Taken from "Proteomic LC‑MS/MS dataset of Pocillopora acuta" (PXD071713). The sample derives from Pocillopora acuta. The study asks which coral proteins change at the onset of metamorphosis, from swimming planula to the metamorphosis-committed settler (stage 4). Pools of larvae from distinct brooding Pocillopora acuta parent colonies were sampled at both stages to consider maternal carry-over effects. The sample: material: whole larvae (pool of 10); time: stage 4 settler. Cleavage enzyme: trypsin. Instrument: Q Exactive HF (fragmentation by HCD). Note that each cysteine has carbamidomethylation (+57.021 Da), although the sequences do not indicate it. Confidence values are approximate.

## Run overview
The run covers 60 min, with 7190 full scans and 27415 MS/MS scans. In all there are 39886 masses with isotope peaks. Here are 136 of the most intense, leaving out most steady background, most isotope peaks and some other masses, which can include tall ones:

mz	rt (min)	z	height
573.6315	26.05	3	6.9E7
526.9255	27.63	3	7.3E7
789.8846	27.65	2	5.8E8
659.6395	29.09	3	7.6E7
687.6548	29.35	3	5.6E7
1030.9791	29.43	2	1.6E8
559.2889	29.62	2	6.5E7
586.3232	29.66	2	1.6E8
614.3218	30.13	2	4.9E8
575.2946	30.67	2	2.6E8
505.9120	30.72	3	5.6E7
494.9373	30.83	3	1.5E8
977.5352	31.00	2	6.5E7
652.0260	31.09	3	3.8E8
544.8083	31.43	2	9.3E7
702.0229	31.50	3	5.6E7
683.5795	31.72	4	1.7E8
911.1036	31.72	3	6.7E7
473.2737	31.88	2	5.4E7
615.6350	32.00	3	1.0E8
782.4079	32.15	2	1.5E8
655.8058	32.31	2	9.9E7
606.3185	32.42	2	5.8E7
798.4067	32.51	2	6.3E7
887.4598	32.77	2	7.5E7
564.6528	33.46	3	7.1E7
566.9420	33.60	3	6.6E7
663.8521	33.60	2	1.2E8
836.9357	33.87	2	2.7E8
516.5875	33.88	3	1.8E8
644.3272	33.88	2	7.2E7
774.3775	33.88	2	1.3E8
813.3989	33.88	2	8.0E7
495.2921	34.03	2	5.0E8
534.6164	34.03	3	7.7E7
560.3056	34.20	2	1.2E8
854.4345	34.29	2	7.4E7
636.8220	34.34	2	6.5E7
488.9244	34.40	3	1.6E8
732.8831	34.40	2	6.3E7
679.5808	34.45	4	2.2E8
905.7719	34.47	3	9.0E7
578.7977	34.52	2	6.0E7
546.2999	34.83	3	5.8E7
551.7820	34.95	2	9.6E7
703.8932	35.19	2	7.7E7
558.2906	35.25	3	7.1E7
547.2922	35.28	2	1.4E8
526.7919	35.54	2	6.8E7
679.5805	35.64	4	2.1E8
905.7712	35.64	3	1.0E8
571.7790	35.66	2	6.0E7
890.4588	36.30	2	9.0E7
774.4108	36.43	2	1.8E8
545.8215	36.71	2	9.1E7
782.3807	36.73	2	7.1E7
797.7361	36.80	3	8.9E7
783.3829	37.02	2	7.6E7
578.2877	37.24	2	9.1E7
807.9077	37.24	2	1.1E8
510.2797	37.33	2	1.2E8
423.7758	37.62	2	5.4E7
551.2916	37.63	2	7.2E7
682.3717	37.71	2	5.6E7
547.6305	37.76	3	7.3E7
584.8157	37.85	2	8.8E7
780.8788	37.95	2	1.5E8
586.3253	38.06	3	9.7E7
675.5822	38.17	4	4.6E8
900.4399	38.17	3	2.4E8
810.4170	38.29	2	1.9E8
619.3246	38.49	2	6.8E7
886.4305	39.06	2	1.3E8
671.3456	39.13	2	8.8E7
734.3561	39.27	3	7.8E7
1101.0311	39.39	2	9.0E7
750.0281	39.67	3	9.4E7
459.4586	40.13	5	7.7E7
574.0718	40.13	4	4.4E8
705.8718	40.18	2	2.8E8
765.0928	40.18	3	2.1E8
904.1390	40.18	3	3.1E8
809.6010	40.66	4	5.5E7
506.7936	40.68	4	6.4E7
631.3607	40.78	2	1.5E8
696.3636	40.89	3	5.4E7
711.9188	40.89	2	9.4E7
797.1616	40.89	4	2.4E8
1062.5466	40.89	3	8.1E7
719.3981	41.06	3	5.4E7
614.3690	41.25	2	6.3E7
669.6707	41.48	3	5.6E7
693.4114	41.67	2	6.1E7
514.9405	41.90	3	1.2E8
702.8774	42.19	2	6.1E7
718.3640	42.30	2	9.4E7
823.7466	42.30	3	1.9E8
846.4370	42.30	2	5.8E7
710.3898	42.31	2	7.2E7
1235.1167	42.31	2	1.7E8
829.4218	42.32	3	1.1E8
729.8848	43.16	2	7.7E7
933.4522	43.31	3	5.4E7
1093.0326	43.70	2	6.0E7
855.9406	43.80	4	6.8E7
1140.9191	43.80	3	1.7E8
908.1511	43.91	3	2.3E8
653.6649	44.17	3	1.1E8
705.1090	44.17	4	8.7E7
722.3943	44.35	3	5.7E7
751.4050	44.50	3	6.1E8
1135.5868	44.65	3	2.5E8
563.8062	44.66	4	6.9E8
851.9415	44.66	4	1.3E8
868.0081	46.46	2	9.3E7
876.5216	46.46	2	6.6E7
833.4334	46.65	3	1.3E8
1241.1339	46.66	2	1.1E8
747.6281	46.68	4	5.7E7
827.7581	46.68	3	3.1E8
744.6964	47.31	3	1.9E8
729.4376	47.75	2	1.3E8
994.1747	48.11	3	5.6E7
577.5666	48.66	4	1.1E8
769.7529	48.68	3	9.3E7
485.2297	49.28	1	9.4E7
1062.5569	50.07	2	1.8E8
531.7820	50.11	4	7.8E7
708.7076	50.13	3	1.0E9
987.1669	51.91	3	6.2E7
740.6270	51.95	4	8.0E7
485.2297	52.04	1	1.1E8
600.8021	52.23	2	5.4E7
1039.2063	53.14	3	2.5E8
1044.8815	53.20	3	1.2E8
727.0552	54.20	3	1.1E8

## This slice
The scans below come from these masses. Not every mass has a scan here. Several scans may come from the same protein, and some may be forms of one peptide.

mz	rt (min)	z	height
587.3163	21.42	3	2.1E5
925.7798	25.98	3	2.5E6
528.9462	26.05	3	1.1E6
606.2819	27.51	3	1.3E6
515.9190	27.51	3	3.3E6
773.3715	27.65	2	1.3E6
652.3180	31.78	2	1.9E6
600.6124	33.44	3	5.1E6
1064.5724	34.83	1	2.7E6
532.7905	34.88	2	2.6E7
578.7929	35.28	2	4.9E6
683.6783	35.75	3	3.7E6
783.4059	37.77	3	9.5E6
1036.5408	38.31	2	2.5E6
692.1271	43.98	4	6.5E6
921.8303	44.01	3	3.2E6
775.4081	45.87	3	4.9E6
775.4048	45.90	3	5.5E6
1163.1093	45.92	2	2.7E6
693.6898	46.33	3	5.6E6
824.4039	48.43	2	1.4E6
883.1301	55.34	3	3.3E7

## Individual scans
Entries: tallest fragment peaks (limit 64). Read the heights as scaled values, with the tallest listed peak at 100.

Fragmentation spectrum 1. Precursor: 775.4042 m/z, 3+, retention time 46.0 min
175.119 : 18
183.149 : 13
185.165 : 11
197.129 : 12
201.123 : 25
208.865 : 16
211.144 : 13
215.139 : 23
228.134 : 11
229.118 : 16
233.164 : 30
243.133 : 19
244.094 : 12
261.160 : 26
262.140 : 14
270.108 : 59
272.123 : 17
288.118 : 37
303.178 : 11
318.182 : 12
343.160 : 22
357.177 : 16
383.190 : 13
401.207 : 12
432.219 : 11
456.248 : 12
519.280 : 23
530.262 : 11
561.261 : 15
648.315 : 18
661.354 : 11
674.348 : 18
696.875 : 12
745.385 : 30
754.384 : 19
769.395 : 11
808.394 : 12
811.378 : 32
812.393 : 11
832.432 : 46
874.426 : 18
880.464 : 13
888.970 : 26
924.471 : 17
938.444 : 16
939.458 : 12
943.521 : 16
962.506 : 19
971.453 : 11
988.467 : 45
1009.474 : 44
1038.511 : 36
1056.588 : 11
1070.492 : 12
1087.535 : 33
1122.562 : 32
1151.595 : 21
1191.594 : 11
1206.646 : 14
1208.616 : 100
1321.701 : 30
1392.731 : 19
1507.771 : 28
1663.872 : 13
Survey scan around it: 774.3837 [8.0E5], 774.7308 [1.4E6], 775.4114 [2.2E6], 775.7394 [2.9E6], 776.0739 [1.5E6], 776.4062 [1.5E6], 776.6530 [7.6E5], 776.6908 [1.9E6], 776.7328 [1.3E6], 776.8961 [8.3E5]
Ion assignments:
262.140	y2 +DK
519.280	y4 +KE
648.315	y5 +E
811.378	y6 +Y
924.471	y7 +I
1038.511	y8 +N
1151.595	y9 +L
1208.616	y10 +G
1321.701	y11 +L
1392.731	y12 +A
696.875	y12^2+
1507.771	y13 +D
754.384	y13^2+
1663.872	y15 +GV
832.432	y15^2+
888.970	y16^2+ +L
962.506	y17^2+ +F
288.118	b3 +GTE
401.207	b4 +L
661.354	b6 +FL
1191.594	y10-NH3
745.385	y13-H2O^2+
880.464	y16-NH3^2+
270.108	b3-H2O
383.190	b4-H2O
530.262	b5-H2O
769.395	precursor-H2O^3+
215.139	internal-EL-CO
228.134	internal-LN
233.164	internal-LF-CO
243.133	internal-EL
261.160	internal-LF
272.123	internal-GVD
318.182	internal-FLG
343.160	internal-GVDA
357.177	internal-DALG
Candidates, best first: {"GTELFLGVDALGLNIYEKEDK": "99%"}
Source protein: FERM domain-containing protein (PMEA_00008696, A0AAU9WPV4, Pocillopora meandrina)

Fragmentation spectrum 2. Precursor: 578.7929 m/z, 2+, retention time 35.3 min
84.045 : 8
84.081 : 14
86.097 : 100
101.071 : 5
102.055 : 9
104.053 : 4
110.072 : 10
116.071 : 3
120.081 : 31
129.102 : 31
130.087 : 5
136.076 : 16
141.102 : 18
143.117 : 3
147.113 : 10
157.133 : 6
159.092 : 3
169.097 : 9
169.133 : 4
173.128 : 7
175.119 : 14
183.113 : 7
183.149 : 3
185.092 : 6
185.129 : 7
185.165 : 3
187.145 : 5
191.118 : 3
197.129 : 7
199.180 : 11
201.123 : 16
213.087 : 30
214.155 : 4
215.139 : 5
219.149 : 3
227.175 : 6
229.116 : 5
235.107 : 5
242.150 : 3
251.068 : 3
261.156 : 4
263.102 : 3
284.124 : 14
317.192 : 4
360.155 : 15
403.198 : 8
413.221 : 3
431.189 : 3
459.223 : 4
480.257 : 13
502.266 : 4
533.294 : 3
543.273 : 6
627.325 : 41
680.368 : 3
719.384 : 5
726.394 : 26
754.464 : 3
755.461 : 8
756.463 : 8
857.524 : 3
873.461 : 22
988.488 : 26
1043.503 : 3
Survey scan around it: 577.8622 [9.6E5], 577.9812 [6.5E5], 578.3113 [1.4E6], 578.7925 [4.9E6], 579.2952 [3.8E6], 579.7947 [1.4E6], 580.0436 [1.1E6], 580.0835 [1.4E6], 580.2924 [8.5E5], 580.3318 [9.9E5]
Ion assignments:
175.119	y1 +R
317.192	y3 +AA
480.257	y4 +Y
627.325	y5 +F
726.394	y6 +V
873.461	y7 +F
988.488	y8 +D
543.273	y9^2+ +P
169.097	b2 +AP
284.124	b3 +D
431.189	b4 +F
141.102	a2
403.198	a4
360.155	internal-PDF
459.223	internal-PDFV
120.081	F immonium
136.076	Y immonium
Candidates, best first: {"APDFVFYAAR": "99%"}
Source protein: FERM domain-containing protein (PMEA_00008696, A0AAU9WPV4, Pocillopora meandrina)

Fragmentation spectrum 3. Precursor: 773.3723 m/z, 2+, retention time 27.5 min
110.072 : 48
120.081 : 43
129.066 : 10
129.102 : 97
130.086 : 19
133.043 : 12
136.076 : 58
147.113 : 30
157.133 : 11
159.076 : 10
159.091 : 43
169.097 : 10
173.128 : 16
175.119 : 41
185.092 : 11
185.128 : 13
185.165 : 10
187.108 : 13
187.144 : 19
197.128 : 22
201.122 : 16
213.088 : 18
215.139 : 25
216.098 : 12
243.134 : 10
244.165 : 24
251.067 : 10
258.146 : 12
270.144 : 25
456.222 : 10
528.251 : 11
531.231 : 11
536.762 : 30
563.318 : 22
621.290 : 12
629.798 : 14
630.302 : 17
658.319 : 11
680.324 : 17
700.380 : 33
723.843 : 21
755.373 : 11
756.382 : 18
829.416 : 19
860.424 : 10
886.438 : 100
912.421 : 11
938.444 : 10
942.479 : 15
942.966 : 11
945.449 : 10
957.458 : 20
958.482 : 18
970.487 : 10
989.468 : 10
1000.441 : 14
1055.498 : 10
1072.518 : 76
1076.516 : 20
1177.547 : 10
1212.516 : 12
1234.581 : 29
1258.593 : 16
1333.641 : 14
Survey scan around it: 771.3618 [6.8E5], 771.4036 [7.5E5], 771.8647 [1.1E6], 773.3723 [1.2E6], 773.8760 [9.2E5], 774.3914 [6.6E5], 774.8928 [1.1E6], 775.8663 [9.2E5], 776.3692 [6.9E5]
Ion assignments:
175.119	y1 +R
563.318	y5
700.380	y6 +H
829.416	y7 +E
886.438	y8 +G
1072.518	y9 +W
536.762	y9^2+
1258.593	y10 +W
629.798	y10^2+
680.324	y11^2+ +T
723.843	y12^2+ +S
187.108	b2 +VS
1055.498	y9-NH3
528.251	y9-NH3^2+
621.290	y10-NH3^2+
169.097	b2-H2O
270.144	b3-H2O
456.222	b4-H2O
173.128	internal-IS-CO
187.144	internal-TI-CO
197.128	internal-TI-H2O
201.122	internal-IS
215.139	internal-TI
110.072	H immonium
159.091	W immonium
630.302	y10^2+ 13C
Candidates, best first: {"VSTWWGEHSTISR": "99%"}
Source protein: FERM domain-containing protein (PMEA_00008696, A0AAU9WPV4, Pocillopora meandrina)

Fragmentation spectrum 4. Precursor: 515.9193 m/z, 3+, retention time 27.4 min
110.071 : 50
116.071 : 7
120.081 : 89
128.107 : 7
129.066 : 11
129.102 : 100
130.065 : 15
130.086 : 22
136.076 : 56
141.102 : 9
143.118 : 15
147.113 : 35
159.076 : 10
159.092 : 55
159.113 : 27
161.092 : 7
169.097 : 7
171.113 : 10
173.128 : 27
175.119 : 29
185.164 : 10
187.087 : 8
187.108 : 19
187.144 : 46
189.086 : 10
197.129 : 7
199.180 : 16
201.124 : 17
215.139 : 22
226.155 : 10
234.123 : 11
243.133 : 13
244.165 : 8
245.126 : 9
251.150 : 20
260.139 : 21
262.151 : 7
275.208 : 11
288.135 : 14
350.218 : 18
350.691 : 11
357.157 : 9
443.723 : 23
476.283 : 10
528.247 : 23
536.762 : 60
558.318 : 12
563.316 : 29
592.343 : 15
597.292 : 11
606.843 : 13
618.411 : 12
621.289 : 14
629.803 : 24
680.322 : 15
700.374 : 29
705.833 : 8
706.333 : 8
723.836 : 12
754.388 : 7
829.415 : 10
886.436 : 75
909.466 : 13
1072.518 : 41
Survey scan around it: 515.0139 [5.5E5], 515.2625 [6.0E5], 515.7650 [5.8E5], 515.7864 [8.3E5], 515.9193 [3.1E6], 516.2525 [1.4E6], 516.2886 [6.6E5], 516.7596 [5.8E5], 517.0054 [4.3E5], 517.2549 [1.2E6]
The same neutral mass as scan 3, at another charge and at about the same time. Shared peaks include that scan's y6, y7, y8, y9, y9^2+, y10^2+, y11^2+ and y12^2+.
Ion assignments:
175.119	y1 +R
262.151	y2 +S
476.283	y4 +TI
563.316	y5 +S
700.374	y6 +H
350.691	y6^2+
829.415	y7 +E
886.436	y8 +G
443.723	y8^2+
1072.518	y9 +W
536.762	y9^2+
629.803	y10^2+ +W
680.322	y11^2+ +T
723.836	y12^2+ +S
187.108	b2 +VS
245.126	y2-NH3
528.247	y9-NH3^2+
621.289	y10-NH3^2+
169.097	b2-H2O
159.113	a2
161.092	internal-ST-CO
173.128	internal-IS-CO
187.144	internal-TI-CO
189.086	internal-ST
197.129	internal-TI-H2O
201.124	internal-IS
215.139	internal-TI
260.139	internal-TW-CO
288.135	internal-TW
110.071	H immonium
159.092	W immonium
Candidates, best first: {"VSTWWGEHSTISR": "99%"}
Source protein: FERM domain-containing protein (PMEA_00008696, A0AAU9WPV4, Pocillopora meandrina)

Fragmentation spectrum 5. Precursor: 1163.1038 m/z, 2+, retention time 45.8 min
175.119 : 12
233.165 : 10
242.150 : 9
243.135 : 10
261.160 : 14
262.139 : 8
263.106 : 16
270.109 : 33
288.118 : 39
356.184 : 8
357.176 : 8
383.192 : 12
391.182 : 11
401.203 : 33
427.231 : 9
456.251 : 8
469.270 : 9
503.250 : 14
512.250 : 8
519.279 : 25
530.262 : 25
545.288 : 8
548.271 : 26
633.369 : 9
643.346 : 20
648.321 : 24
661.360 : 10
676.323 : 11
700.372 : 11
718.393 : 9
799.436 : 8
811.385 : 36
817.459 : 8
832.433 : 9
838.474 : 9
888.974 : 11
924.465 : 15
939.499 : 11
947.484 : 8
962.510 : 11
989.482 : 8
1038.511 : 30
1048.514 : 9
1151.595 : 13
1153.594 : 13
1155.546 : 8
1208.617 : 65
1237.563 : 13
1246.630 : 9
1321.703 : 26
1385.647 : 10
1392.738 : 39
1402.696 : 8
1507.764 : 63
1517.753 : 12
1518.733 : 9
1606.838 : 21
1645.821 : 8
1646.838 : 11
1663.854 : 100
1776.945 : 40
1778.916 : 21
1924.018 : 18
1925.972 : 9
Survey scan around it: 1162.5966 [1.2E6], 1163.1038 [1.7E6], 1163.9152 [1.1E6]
Ion assignments:
262.139	y2 +DK
391.182	y3 +E
519.279	y4 +K
648.321	y5 +E
811.385	y6 +Y
924.465	y7 +I
1038.511	y8 +N
1151.595	y9 +L
1208.617	y10 +G
1321.703	y11 +L
1392.738	y12 +A
1507.764	y13 +D
1606.838	y14 +V
1663.854	y15 +G
832.433	y15^2+
1776.945	y16 +L
888.974	y16^2+
1924.018	y17 +F
962.510	y17^2+
288.118	b3 +GTE
401.203	b4 +L
548.271	b5 +F
661.360	b6 +L
1646.838	y15-NH3
270.109	b3-H2O
383.192	b4-H2O
530.262	b5-H2O
643.346	b6-H2O
700.372	b7-H2O
799.436	b8-H2O
1153.594	precursor-H2O^2+
233.165	internal-LF-CO
242.150	internal-ALG
243.135	internal-EL
261.160	internal-LF
357.176	internal-DALG
Candidates, best first: {"GTELFLGVDALGLNIYEKEDK isolated at M+1": "99%"}
Source protein: FERM domain-containing protein (PMEA_00008696, A0AAU9WPV4, Pocillopora meandrina)

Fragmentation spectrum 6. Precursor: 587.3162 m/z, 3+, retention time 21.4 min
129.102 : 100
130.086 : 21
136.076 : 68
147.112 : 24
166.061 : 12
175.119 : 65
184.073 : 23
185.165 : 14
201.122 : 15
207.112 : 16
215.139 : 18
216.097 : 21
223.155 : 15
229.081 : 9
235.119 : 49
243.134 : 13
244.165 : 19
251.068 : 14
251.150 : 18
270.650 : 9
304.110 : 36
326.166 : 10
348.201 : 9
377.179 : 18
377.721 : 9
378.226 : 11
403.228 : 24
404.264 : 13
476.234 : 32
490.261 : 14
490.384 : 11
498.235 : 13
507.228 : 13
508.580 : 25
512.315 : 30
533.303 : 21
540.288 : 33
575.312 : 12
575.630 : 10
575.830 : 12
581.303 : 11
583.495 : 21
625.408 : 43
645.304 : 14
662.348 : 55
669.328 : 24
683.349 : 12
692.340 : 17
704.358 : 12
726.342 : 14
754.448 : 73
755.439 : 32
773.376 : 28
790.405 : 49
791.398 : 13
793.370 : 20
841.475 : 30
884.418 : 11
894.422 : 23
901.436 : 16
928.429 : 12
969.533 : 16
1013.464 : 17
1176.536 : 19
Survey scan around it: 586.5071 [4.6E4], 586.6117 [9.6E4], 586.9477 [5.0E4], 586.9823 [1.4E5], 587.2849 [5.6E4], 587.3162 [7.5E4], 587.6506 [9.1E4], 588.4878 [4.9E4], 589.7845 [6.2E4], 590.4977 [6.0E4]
Ion assignments:
175.119	y1 +R
404.264	y3 +TK
533.303	y4 +E
662.348	y5 +E
790.405	y6 +Q
512.315	b4
625.408	b5 +L
754.448	b6 +E
377.721	b6^2+
841.475	b7 +S
969.533	b8 +Q
773.376	y6-NH3
901.436	y7-NH3
540.288	b9-H2O^2+
669.328	b11-H2O^2+
581.303	precursor-NH3^3+
378.226	b6^2+ 13C
Candidates, best first: {"IRLELESQQEETKR isolated at M+1": "99%"}
Source protein: FERM domain-containing protein (PMEA_00008696, A0AAU9WPV4, Pocillopora meandrina)

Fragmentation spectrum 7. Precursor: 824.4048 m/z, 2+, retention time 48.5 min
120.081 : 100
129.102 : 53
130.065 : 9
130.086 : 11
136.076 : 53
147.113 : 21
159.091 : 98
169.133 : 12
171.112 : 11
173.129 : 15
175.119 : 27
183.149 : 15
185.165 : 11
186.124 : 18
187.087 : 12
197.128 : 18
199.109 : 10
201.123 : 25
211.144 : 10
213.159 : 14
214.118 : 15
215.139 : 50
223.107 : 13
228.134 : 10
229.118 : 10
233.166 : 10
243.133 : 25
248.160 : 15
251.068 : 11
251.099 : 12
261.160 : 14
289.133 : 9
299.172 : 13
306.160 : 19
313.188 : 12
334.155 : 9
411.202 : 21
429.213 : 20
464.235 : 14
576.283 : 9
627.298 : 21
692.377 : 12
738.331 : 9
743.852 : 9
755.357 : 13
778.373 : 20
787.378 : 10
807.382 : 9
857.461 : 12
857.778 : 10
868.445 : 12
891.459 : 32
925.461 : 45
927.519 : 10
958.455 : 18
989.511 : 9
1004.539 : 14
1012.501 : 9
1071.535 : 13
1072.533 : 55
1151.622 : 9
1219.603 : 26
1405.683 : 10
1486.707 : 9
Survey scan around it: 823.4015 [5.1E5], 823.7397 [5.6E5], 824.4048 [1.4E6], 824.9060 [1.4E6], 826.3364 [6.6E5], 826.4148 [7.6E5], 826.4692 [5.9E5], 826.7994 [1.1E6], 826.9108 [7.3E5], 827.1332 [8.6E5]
Ion assignments:
147.113	y1 +K
248.160	y2 +T
464.235	y4 +TD
627.298	y5 +Y
755.357	y6 +Q
868.445	y7 +L
925.461	y8 +G
1072.533	y9 +F
1219.603	y10 +F
1405.683	y11 +W
243.133	b2 +EI
429.213	b3 +W
576.283	b4 +F
129.102	y1-H2O
130.086	y1-NH3
738.331	y6-NH3
411.202	b3-H2O
215.139	a2
171.112	internal-GL
299.172	internal-GLQ
306.160	internal-WF-CO
334.155	internal-WF
120.081	F immonium
136.076	Y immonium
159.091	W immonium
Candidates, best first: {"EIWFFGLQYTDTK": "99%"}
Source protein: FERM domain-containing protein (PMEA_00008696, A0AAU9WPV4, Pocillopora meandrina)

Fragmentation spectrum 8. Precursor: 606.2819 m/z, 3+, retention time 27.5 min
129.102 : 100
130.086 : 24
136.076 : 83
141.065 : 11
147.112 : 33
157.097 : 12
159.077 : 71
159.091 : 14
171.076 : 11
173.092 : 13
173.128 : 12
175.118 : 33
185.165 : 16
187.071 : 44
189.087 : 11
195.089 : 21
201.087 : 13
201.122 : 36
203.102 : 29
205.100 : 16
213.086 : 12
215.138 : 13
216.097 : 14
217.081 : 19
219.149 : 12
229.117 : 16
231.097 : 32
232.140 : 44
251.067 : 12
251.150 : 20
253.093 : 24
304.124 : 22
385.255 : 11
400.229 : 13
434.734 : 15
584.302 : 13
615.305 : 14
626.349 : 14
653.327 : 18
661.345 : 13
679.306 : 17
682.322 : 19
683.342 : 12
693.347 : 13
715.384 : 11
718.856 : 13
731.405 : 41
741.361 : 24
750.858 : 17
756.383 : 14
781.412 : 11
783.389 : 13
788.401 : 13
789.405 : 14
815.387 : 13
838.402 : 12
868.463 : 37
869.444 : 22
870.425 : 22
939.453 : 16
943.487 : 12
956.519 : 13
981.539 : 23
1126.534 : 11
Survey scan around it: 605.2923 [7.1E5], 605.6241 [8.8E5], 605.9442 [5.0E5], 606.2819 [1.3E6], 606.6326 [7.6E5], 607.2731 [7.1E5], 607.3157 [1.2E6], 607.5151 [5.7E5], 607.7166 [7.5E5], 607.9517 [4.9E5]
Ion assignments:
175.118	y1 +R
232.140	y2 +G
731.405	y7
868.463	y8 +H
434.734	y8^2+
981.539	y9 +L
584.302	y11^2+ +DA
693.347	y13^2+ +AM[+15.9949]
750.858	y14^2+ +D
815.387	y15^2+ +E
187.071	b2 +DA
661.345	y13-CH4SO^2+
718.856	y14-CH4SO^2+
159.077	a2
Candidates, best first: {"DAEDAM[+15.9949]DALHGTIIDGR isolated at M+1": "99%"}
Source protein: RRM domain-containing protein (PMEA_00026167, A0AAU9VVU1, Pocillopora meandrina)

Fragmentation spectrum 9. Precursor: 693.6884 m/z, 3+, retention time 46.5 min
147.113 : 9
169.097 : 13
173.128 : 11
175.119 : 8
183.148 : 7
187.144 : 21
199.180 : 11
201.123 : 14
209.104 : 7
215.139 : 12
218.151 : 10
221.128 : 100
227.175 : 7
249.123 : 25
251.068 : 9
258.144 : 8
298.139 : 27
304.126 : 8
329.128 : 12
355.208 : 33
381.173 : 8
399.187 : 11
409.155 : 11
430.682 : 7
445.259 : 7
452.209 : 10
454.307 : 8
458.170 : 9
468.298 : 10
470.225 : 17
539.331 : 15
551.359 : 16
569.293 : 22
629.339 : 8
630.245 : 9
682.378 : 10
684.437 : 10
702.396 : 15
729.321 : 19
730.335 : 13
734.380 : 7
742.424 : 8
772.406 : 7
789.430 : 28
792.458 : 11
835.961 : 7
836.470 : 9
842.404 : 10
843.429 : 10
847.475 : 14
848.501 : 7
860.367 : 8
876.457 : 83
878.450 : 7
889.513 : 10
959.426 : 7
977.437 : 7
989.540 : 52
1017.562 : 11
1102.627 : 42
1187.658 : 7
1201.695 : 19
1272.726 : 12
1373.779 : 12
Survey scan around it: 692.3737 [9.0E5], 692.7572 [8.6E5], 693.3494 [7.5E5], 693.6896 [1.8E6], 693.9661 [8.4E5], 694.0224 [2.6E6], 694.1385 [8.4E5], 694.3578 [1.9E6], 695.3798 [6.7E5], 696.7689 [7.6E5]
Ion assignments:
147.113	y1 +K
218.151	y2 +A
355.208	y3 +H
468.298	y4 +L
539.331	y5 +A
702.396	y6 +Y
789.430	y7 +S
876.457	y8 +S
989.540	y9 +L
1102.627	y10 +L
1201.695	y11 +V
1272.726	y12 +A
1373.779	y13 +T
835.961	y16^2+ +PAE
249.123	b2 +TF
409.155	b3 +C
977.437	b9
201.123	y2-NH3
772.406	y7-NH3
860.367	b8-H2O
959.426	b9-H2O
221.128	a2
169.097	internal-PA
199.180	internal-LL-CO
209.104	internal-HA
227.175	internal-LL
298.139	internal-PAE
329.128	internal-CPA
399.187	internal-PAET
458.170	internal-CPAE
470.225	internal-PAETA
569.293	internal-PAETAV
836.470	y16^2+ 13C
Candidates, best first: {"TFCPAETAVLLSSYALHAK": "99%"}
Source protein: FERM domain-containing protein (PMEA_00008696, A0AAU9WPV4, Pocillopora meandrina)

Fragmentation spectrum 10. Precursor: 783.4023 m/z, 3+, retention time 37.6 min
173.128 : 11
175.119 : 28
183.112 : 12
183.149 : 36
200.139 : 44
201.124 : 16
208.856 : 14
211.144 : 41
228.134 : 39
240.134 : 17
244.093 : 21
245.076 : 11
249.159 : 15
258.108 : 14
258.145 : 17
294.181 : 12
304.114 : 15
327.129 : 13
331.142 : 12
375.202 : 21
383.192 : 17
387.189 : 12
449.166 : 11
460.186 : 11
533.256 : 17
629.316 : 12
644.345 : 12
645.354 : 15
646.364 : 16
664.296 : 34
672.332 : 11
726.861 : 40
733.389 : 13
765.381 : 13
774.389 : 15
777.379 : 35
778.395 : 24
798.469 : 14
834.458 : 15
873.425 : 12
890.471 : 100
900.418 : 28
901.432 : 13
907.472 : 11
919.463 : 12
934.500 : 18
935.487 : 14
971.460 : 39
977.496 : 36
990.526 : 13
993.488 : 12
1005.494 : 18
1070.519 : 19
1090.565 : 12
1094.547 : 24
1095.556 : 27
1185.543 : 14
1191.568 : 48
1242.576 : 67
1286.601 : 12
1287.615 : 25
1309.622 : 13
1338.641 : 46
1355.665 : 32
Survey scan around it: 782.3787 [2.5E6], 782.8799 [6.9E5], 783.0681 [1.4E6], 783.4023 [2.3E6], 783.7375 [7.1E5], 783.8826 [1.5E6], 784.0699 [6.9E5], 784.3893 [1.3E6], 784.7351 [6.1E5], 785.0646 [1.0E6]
Ion assignments:
533.256	y4
977.496	y8
1090.565	y9 +L
774.389	y13^2+
331.142	b3 +MAQ
460.186	b4 +E
672.332	b6 +IV
629.316	b11^2+
834.458	b15^2+
258.145	y2-H2O
387.189	y3-NH3
935.487	y16-H2O^2+
644.345	a6
777.379	precursor-NH3^3+
645.354	a6 13C
Candidates, best first: {"MAQEIVQKEEALALLM[+15.9949]EQEK isolated at M+1": "90%"}
Source protein: FERM domain-containing protein (PMEA_00008696, A0AAU9WPV4, Pocillopora meandrina)

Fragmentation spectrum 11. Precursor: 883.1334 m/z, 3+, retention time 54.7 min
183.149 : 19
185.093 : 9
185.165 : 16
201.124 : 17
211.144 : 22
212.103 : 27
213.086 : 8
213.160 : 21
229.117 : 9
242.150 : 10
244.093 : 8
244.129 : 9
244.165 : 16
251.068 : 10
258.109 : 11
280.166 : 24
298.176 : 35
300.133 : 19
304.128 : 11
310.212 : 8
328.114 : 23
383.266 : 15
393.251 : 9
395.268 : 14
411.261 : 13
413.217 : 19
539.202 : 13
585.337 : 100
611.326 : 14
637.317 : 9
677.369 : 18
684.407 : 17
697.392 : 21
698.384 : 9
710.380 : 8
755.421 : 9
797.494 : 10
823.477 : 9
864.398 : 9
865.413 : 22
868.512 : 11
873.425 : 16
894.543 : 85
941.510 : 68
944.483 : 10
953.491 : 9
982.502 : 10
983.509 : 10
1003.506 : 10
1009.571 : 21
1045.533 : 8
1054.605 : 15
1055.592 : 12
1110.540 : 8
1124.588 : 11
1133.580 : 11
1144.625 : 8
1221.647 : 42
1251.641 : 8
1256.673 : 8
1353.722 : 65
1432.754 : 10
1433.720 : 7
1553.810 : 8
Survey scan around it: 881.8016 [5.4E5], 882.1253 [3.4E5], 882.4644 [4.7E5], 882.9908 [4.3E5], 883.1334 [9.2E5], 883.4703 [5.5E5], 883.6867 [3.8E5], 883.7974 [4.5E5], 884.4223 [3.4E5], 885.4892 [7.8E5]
Ion assignments:
585.337	y5
684.407	y6 +V
797.494	y7 +L
894.543	y8 +P
1009.571	y9 +D
1124.588	y10 +D
1221.647	y11 +P
611.326	y11^2+
1432.754	y13 +PN
213.160	b2 +VL
395.268	b4-H2O
755.421	b7-H2O
868.512	b8-H2O
185.165	a2
310.212	internal-PLV
328.114	internal-PDD
637.317	internal-PDDPLV
Candidates, best first: {"VLLSICSLLTDPNPDDPLVPEIAR": "90%"}
Source protein: UBC core domain-containing protein (pdam_00019927, A0A3M6TH80, Pocillopora damicornis)

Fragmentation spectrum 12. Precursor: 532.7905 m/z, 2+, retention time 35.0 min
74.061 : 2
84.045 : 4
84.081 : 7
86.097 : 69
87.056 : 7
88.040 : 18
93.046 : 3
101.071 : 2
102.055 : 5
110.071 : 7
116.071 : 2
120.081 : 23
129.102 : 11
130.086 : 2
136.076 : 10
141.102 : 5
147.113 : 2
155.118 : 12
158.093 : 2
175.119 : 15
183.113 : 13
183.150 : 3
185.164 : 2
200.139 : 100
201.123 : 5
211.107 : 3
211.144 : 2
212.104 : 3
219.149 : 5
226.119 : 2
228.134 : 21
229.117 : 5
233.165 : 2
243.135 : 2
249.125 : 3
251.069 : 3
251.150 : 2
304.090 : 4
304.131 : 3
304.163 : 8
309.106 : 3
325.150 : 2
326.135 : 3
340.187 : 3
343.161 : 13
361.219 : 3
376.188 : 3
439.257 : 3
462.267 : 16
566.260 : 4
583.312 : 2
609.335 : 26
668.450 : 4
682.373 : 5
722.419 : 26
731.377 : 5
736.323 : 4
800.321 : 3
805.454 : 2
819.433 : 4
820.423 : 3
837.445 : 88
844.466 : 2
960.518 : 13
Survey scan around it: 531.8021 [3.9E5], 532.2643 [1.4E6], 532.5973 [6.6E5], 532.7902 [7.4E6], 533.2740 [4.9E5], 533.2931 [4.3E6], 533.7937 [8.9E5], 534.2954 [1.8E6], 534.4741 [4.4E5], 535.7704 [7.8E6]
Ion assignments:
175.119	y1 +R
361.219	y3 +SV
462.267	y4 +T
609.335	y5 +F
722.419	y6 +L
837.445	y7 +D
228.134	b2 +NI
343.161	b3 +D
158.093	y1-NH3
819.433	y7-H2O
820.423	y7-NH3
211.107	b2-NH3
325.150	b3-H2O
326.135	b3-NH3
87.056	a1
200.139	a2
201.123	internal-ID-CO
229.117	internal-ID
249.125	internal-FT
376.188	internal-DLF
74.061	T immonium
86.097	L/I immonium
88.040	D immonium
120.081	F immonium
Candidates, best first: {"NIDLFTSVR": "99%"}
Source protein: EF-hand domain-containing protein (pdam_00000855, A0A3M6TVF5, Pocillopora damicornis)
Likely also present: DKPLEVLSM[+15.9949]FDER, 3+, precursor 532.26. Ions: y2 304.163, y4 566.260, b5 583.312, b6 682.373, y6 800.321

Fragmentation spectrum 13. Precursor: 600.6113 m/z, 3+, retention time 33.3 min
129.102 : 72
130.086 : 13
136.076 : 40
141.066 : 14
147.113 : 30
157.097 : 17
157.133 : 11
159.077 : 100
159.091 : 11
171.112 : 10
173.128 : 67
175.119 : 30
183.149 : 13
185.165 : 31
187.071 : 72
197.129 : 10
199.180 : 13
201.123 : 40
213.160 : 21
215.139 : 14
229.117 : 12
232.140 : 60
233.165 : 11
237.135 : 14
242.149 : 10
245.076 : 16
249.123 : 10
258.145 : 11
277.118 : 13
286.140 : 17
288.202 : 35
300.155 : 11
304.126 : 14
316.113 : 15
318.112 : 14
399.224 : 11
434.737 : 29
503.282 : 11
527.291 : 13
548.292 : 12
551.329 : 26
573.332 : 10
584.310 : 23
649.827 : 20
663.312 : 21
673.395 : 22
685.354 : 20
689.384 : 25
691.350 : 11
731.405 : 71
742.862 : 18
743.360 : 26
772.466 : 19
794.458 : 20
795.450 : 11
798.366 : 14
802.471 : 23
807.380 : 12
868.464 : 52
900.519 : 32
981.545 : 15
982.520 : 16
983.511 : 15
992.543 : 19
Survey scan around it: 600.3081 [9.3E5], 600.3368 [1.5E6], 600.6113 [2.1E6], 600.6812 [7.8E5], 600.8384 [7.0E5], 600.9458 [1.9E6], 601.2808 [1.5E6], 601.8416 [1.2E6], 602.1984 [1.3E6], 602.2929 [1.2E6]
Ion assignments:
175.119	y1 +R
232.140	y2 +G
573.332	y5 +IID
731.405	y7 +GT
868.464	y8 +H
434.737	y8^2+
981.545	y9 +L
584.310	y11^2+ +DA
649.827	y12^2+ +M
685.354	y13^2+ +A
742.862	y14^2+ +D
807.380	y15^2+ +E
187.071	b2 +DA
316.113	b3 +E
159.077	a2
286.140	internal-IDG
300.155	internal-DAL
318.112	internal-DAM
399.224	internal-IIDG
743.360	y14^2+ 13C
Candidates, best first: {"DAEDAMDALHGTIIDGR": "99%"}
Source protein: RRM domain-containing protein (PMEA_00026167, A0AAU9VVU1, Pocillopora meandrina)

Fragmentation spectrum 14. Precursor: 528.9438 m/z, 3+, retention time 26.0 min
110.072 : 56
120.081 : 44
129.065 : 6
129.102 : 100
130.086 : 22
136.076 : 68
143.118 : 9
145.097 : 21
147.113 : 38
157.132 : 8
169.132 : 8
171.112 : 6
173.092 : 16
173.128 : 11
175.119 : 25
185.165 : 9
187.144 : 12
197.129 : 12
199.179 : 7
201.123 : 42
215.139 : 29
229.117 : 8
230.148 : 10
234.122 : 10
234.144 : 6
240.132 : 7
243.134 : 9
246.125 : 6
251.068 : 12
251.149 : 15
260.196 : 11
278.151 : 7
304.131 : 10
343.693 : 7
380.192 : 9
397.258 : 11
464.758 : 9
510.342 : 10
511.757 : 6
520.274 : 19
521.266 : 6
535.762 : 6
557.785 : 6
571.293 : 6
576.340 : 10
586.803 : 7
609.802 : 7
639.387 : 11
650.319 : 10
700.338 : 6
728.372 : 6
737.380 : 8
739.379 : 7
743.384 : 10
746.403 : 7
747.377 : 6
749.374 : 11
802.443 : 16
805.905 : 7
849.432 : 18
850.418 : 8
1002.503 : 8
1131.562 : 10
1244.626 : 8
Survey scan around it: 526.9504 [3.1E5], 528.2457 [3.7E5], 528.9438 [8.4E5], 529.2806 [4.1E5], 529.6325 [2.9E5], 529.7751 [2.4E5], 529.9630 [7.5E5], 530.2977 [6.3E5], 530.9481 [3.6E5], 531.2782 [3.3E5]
Ion assignments:
147.113	y1 +K
278.151	y2 +M
520.274	y4 +EL
535.762	y9^2+
571.293	y10^2+ +A
650.319	y12^2+ +SA
173.092	b2 +TA
129.102	y1-H2O
130.086	y1-NH3
145.097	a2
110.072	H immonium
Candidates, best first: {"TALSAAHEGNIELMK": "90%"}
Source protein: Uncharacterized protein (PMEA_00026551, A0AAU9XMK0, Pocillopora meandrina)

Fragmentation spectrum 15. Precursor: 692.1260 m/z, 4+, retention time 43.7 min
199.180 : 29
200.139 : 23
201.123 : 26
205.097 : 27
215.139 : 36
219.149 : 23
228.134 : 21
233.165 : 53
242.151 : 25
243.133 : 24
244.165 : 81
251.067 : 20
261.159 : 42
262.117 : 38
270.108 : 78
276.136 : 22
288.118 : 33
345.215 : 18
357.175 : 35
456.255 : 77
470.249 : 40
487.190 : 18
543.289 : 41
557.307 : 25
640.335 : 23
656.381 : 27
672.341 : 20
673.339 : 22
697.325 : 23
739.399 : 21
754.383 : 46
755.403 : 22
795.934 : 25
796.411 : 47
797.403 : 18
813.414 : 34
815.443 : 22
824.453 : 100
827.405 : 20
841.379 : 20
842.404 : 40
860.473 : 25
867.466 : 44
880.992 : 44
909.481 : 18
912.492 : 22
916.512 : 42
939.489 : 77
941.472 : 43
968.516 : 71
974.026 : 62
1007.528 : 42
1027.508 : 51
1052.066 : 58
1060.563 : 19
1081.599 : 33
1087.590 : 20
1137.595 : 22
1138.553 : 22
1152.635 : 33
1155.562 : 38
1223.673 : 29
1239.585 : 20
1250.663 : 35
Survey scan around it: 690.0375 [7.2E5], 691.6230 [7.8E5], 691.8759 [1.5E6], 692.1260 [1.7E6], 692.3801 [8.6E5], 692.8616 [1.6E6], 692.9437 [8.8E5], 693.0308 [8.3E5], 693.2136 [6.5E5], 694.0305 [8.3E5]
Ion assignments:
244.165	y2 +PK
345.215	y3 +T
1087.590	y9
1250.663	y10 +Y
739.399	y12^2+ +NI
795.934	y13^2+ +L
824.453	y14^2+ +G
880.992	y15^2+ +L
916.512	y16^2+ +A
974.026	y17^2+ +D
1052.066	y19^2+ +GV
288.118	b3 +GTE
815.443	y14-H2O^2+
270.108	b3-H2O
242.151	internal-ALG
357.175	internal-DALG
Candidates, best first: {"GTELFLGVDALGLNIYEKEDKLTPK isolated at M+2": "99%"}
Source protein: FERM domain-containing protein (PMEA_00008696, A0AAU9WPV4, Pocillopora meandrina)

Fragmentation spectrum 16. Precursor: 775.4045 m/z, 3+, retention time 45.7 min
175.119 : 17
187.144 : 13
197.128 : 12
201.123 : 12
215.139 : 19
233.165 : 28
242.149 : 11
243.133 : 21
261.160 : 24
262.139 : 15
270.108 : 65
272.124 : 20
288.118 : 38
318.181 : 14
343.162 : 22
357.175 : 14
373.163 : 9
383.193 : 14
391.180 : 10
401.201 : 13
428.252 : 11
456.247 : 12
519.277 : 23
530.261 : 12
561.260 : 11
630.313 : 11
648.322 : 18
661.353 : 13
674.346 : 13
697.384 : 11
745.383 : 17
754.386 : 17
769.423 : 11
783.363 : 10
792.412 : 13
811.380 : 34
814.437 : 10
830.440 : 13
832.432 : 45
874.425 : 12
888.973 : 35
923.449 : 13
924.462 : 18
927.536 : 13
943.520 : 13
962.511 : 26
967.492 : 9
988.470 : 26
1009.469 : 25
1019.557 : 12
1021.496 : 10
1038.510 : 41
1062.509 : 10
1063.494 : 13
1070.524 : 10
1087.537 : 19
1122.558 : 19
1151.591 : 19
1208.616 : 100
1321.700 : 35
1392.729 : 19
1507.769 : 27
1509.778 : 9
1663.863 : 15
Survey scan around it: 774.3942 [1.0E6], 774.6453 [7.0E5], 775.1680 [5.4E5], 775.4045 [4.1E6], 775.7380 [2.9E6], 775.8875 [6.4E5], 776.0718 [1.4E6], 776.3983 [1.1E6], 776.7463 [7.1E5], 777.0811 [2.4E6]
The same precursor as scan 1 and at about the same time. Recurring here: scan 1's y11, y12, y13, y13^2+, y15, y15^2+, y16^2+ and y17^2+.
Ion assignments:
262.139	y2 +DK
391.180	y3 +E
519.277	y4 +K
648.322	y5 +E
811.380	y6 +Y
924.462	y7 +I
1038.510	y8 +N
1151.591	y9 +L
1208.616	y10 +G
1321.700	y11 +L
1392.729	y12 +A
1507.769	y13 +D
754.386	y13^2+
1663.863	y15 +GV
832.432	y15^2+
888.973	y16^2+ +L
962.511	y17^2+ +F
288.118	b3 +GTE
401.201	b4 +L
661.353	b6 +FL
630.313	y5-H2O
1021.496	y8-NH3
745.383	y13-H2O^2+
270.108	b3-H2O
383.193	b4-H2O
530.261	b5-H2O
215.139	internal-EL-CO
233.165	internal-LF-CO
242.149	internal-ALG
243.133	internal-EL
261.160	internal-LF
272.124	internal-GVD
318.181	internal-FLG
343.162	internal-GVDA
357.175	internal-DALG
Candidates, best first: {"GTELFLGVDALGLNIYEKEDK": "99%"}
Source protein: FERM domain-containing protein (PMEA_00008696, A0AAU9WPV4, Pocillopora meandrina)

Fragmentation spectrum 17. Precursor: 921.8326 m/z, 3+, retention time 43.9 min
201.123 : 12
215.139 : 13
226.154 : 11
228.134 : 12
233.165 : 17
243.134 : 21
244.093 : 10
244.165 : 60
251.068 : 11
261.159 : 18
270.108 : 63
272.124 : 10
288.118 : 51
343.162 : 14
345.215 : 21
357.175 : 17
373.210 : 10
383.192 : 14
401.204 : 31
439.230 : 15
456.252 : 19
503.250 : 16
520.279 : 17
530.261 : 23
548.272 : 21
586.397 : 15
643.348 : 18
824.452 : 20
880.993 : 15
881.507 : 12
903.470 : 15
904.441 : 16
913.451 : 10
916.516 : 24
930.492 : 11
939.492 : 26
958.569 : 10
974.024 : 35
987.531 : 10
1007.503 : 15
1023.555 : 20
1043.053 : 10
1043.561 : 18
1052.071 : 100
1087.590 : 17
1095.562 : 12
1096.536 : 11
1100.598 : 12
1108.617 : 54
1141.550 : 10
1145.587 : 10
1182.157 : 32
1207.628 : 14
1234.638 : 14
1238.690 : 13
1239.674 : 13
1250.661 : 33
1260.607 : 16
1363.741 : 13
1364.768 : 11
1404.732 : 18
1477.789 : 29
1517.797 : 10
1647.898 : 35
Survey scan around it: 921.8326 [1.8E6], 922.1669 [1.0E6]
Relative to scan 16, the neutral mass is about 439.28 Da heavier. Shared peaks include scan 16's b3 and b4. Moved by the same mass: that scan's y4 to 958.569 (y8 here), y5 to 1087.590 (y9 here), y6 to 1250.661 (y10 here), y7 to 1363.741 (y11 here), y8 to 1477.789 (y12 here).
Ion assignments:
244.165	y2 +PK
345.215	y3 +T
586.397	y5 +KL
958.569	y8 +KED
1087.590	y9 +E
1250.661	y10 +Y
1363.741	y11 +I
1477.789	y12 +N
1647.898	y14 +GL
824.452	y14^2+
880.993	y15^2+ +L
916.516	y16^2+ +A
974.024	y17^2+ +D
1023.555	y18^2+ +V
1052.071	y19^2+ +G
1108.617	y20^2+ +L
1182.157	y21^2+ +F
1238.690	y22^2+ +L
288.118	b3 +GTE
401.204	b4 +L
548.272	b5 +F
226.154	y2-H2O
1043.053	y19-H2O^2+
1043.561	y19-NH3^2+
270.108	b3-H2O
383.192	b4-H2O
530.261	b5-H2O
643.348	b6-H2O
373.210	a4
520.279	a5
215.139	internal-LT
228.134	internal-LN
233.165	internal-LF-CO
243.134	internal-EL
261.159	internal-LF
272.124	internal-GVD
343.162	internal-GVDA
357.175	internal-DALG
Candidates, best first: {"GTELFLGVDALGLNIYEKEDKLTPK": "99%"}
Source protein: FERM domain-containing protein (PMEA_00008696, A0AAU9WPV4, Pocillopora meandrina)

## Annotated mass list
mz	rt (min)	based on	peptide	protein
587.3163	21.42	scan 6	IRLELESQQEETKR isolated at M+1	FERM domain-containing protein (A0AAU9WPV4)
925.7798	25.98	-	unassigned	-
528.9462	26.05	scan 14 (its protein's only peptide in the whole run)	TALSAAHEGNIELMK	Uncharacterized protein (A0AAU9XMK0) (rests on one peptide)
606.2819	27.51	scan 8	DAEDAM[+15.9949]DALHGTIIDGR isolated at M+1	RRM domain-containing protein (A0AAU9VVU1)
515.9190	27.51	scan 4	VSTWWGEHSTISR	FERM domain-containing protein (A0AAU9WPV4)
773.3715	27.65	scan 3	VSTWWGEHSTISR	FERM domain-containing protein (A0AAU9WPV4)
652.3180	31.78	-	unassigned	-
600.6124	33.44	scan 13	DAEDAMDALHGTIIDGR	RRM domain-containing protein (A0AAU9VVU1)
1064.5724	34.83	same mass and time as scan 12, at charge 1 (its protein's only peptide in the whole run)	NIDLFTSVR	EF-hand domain-containing protein (A0A3M6TVF5) (rests on one peptide)
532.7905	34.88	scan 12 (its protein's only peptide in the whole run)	NIDLFTSVR	EF-hand domain-containing protein (A0A3M6TVF5) (rests on one peptide)
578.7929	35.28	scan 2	APDFVFYAAR	FERM domain-containing protein (A0AAU9WPV4)
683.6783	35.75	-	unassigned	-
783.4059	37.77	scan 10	MAQEIVQKEEALALLM[+15.9949]EQEK isolated at M+1	FERM domain-containing protein (A0AAU9WPV4)
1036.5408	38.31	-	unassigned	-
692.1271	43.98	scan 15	GTELFLGVDALGLNIYEKEDKLTPK isolated at M+2	FERM domain-containing protein (A0AAU9WPV4)
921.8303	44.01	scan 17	GTELFLGVDALGLNIYEKEDKLTPK	FERM domain-containing protein (A0AAU9WPV4)
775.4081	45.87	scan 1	GTELFLGVDALGLNIYEKEDK	FERM domain-containing protein (A0AAU9WPV4)
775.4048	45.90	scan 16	GTELFLGVDALGLNIYEKEDK	FERM domain-containing protein (A0AAU9WPV4)
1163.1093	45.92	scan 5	GTELFLGVDALGLNIYEKEDK isolated at M+1	FERM domain-containing protein (A0AAU9WPV4)
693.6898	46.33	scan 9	TFCPAETAVLLSSYALHAK	FERM domain-containing protein (A0AAU9WPV4)
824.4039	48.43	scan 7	EIWFFGLQYTDTK	FERM domain-containing protein (A0AAU9WPV4)
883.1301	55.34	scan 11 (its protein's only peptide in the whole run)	VLLSICSLLTDPNPDDPLVPEIAR	UBC core domain-containing protein (A0A3M6TH80) (rests on one peptide)

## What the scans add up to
- Scans 1, 2, 3, 4, 5, 6, 7, 9, 10, 15, 16 and 17: 8 peptides of FERM domain-containing protein (PMEA_00008696, A0AAU9WPV4, Pocillopora meandrina). These scans cover residues 41-53, 115-133, 170-182, 211-235, 262-271, 408-427 and 436-449 of its 566 residues.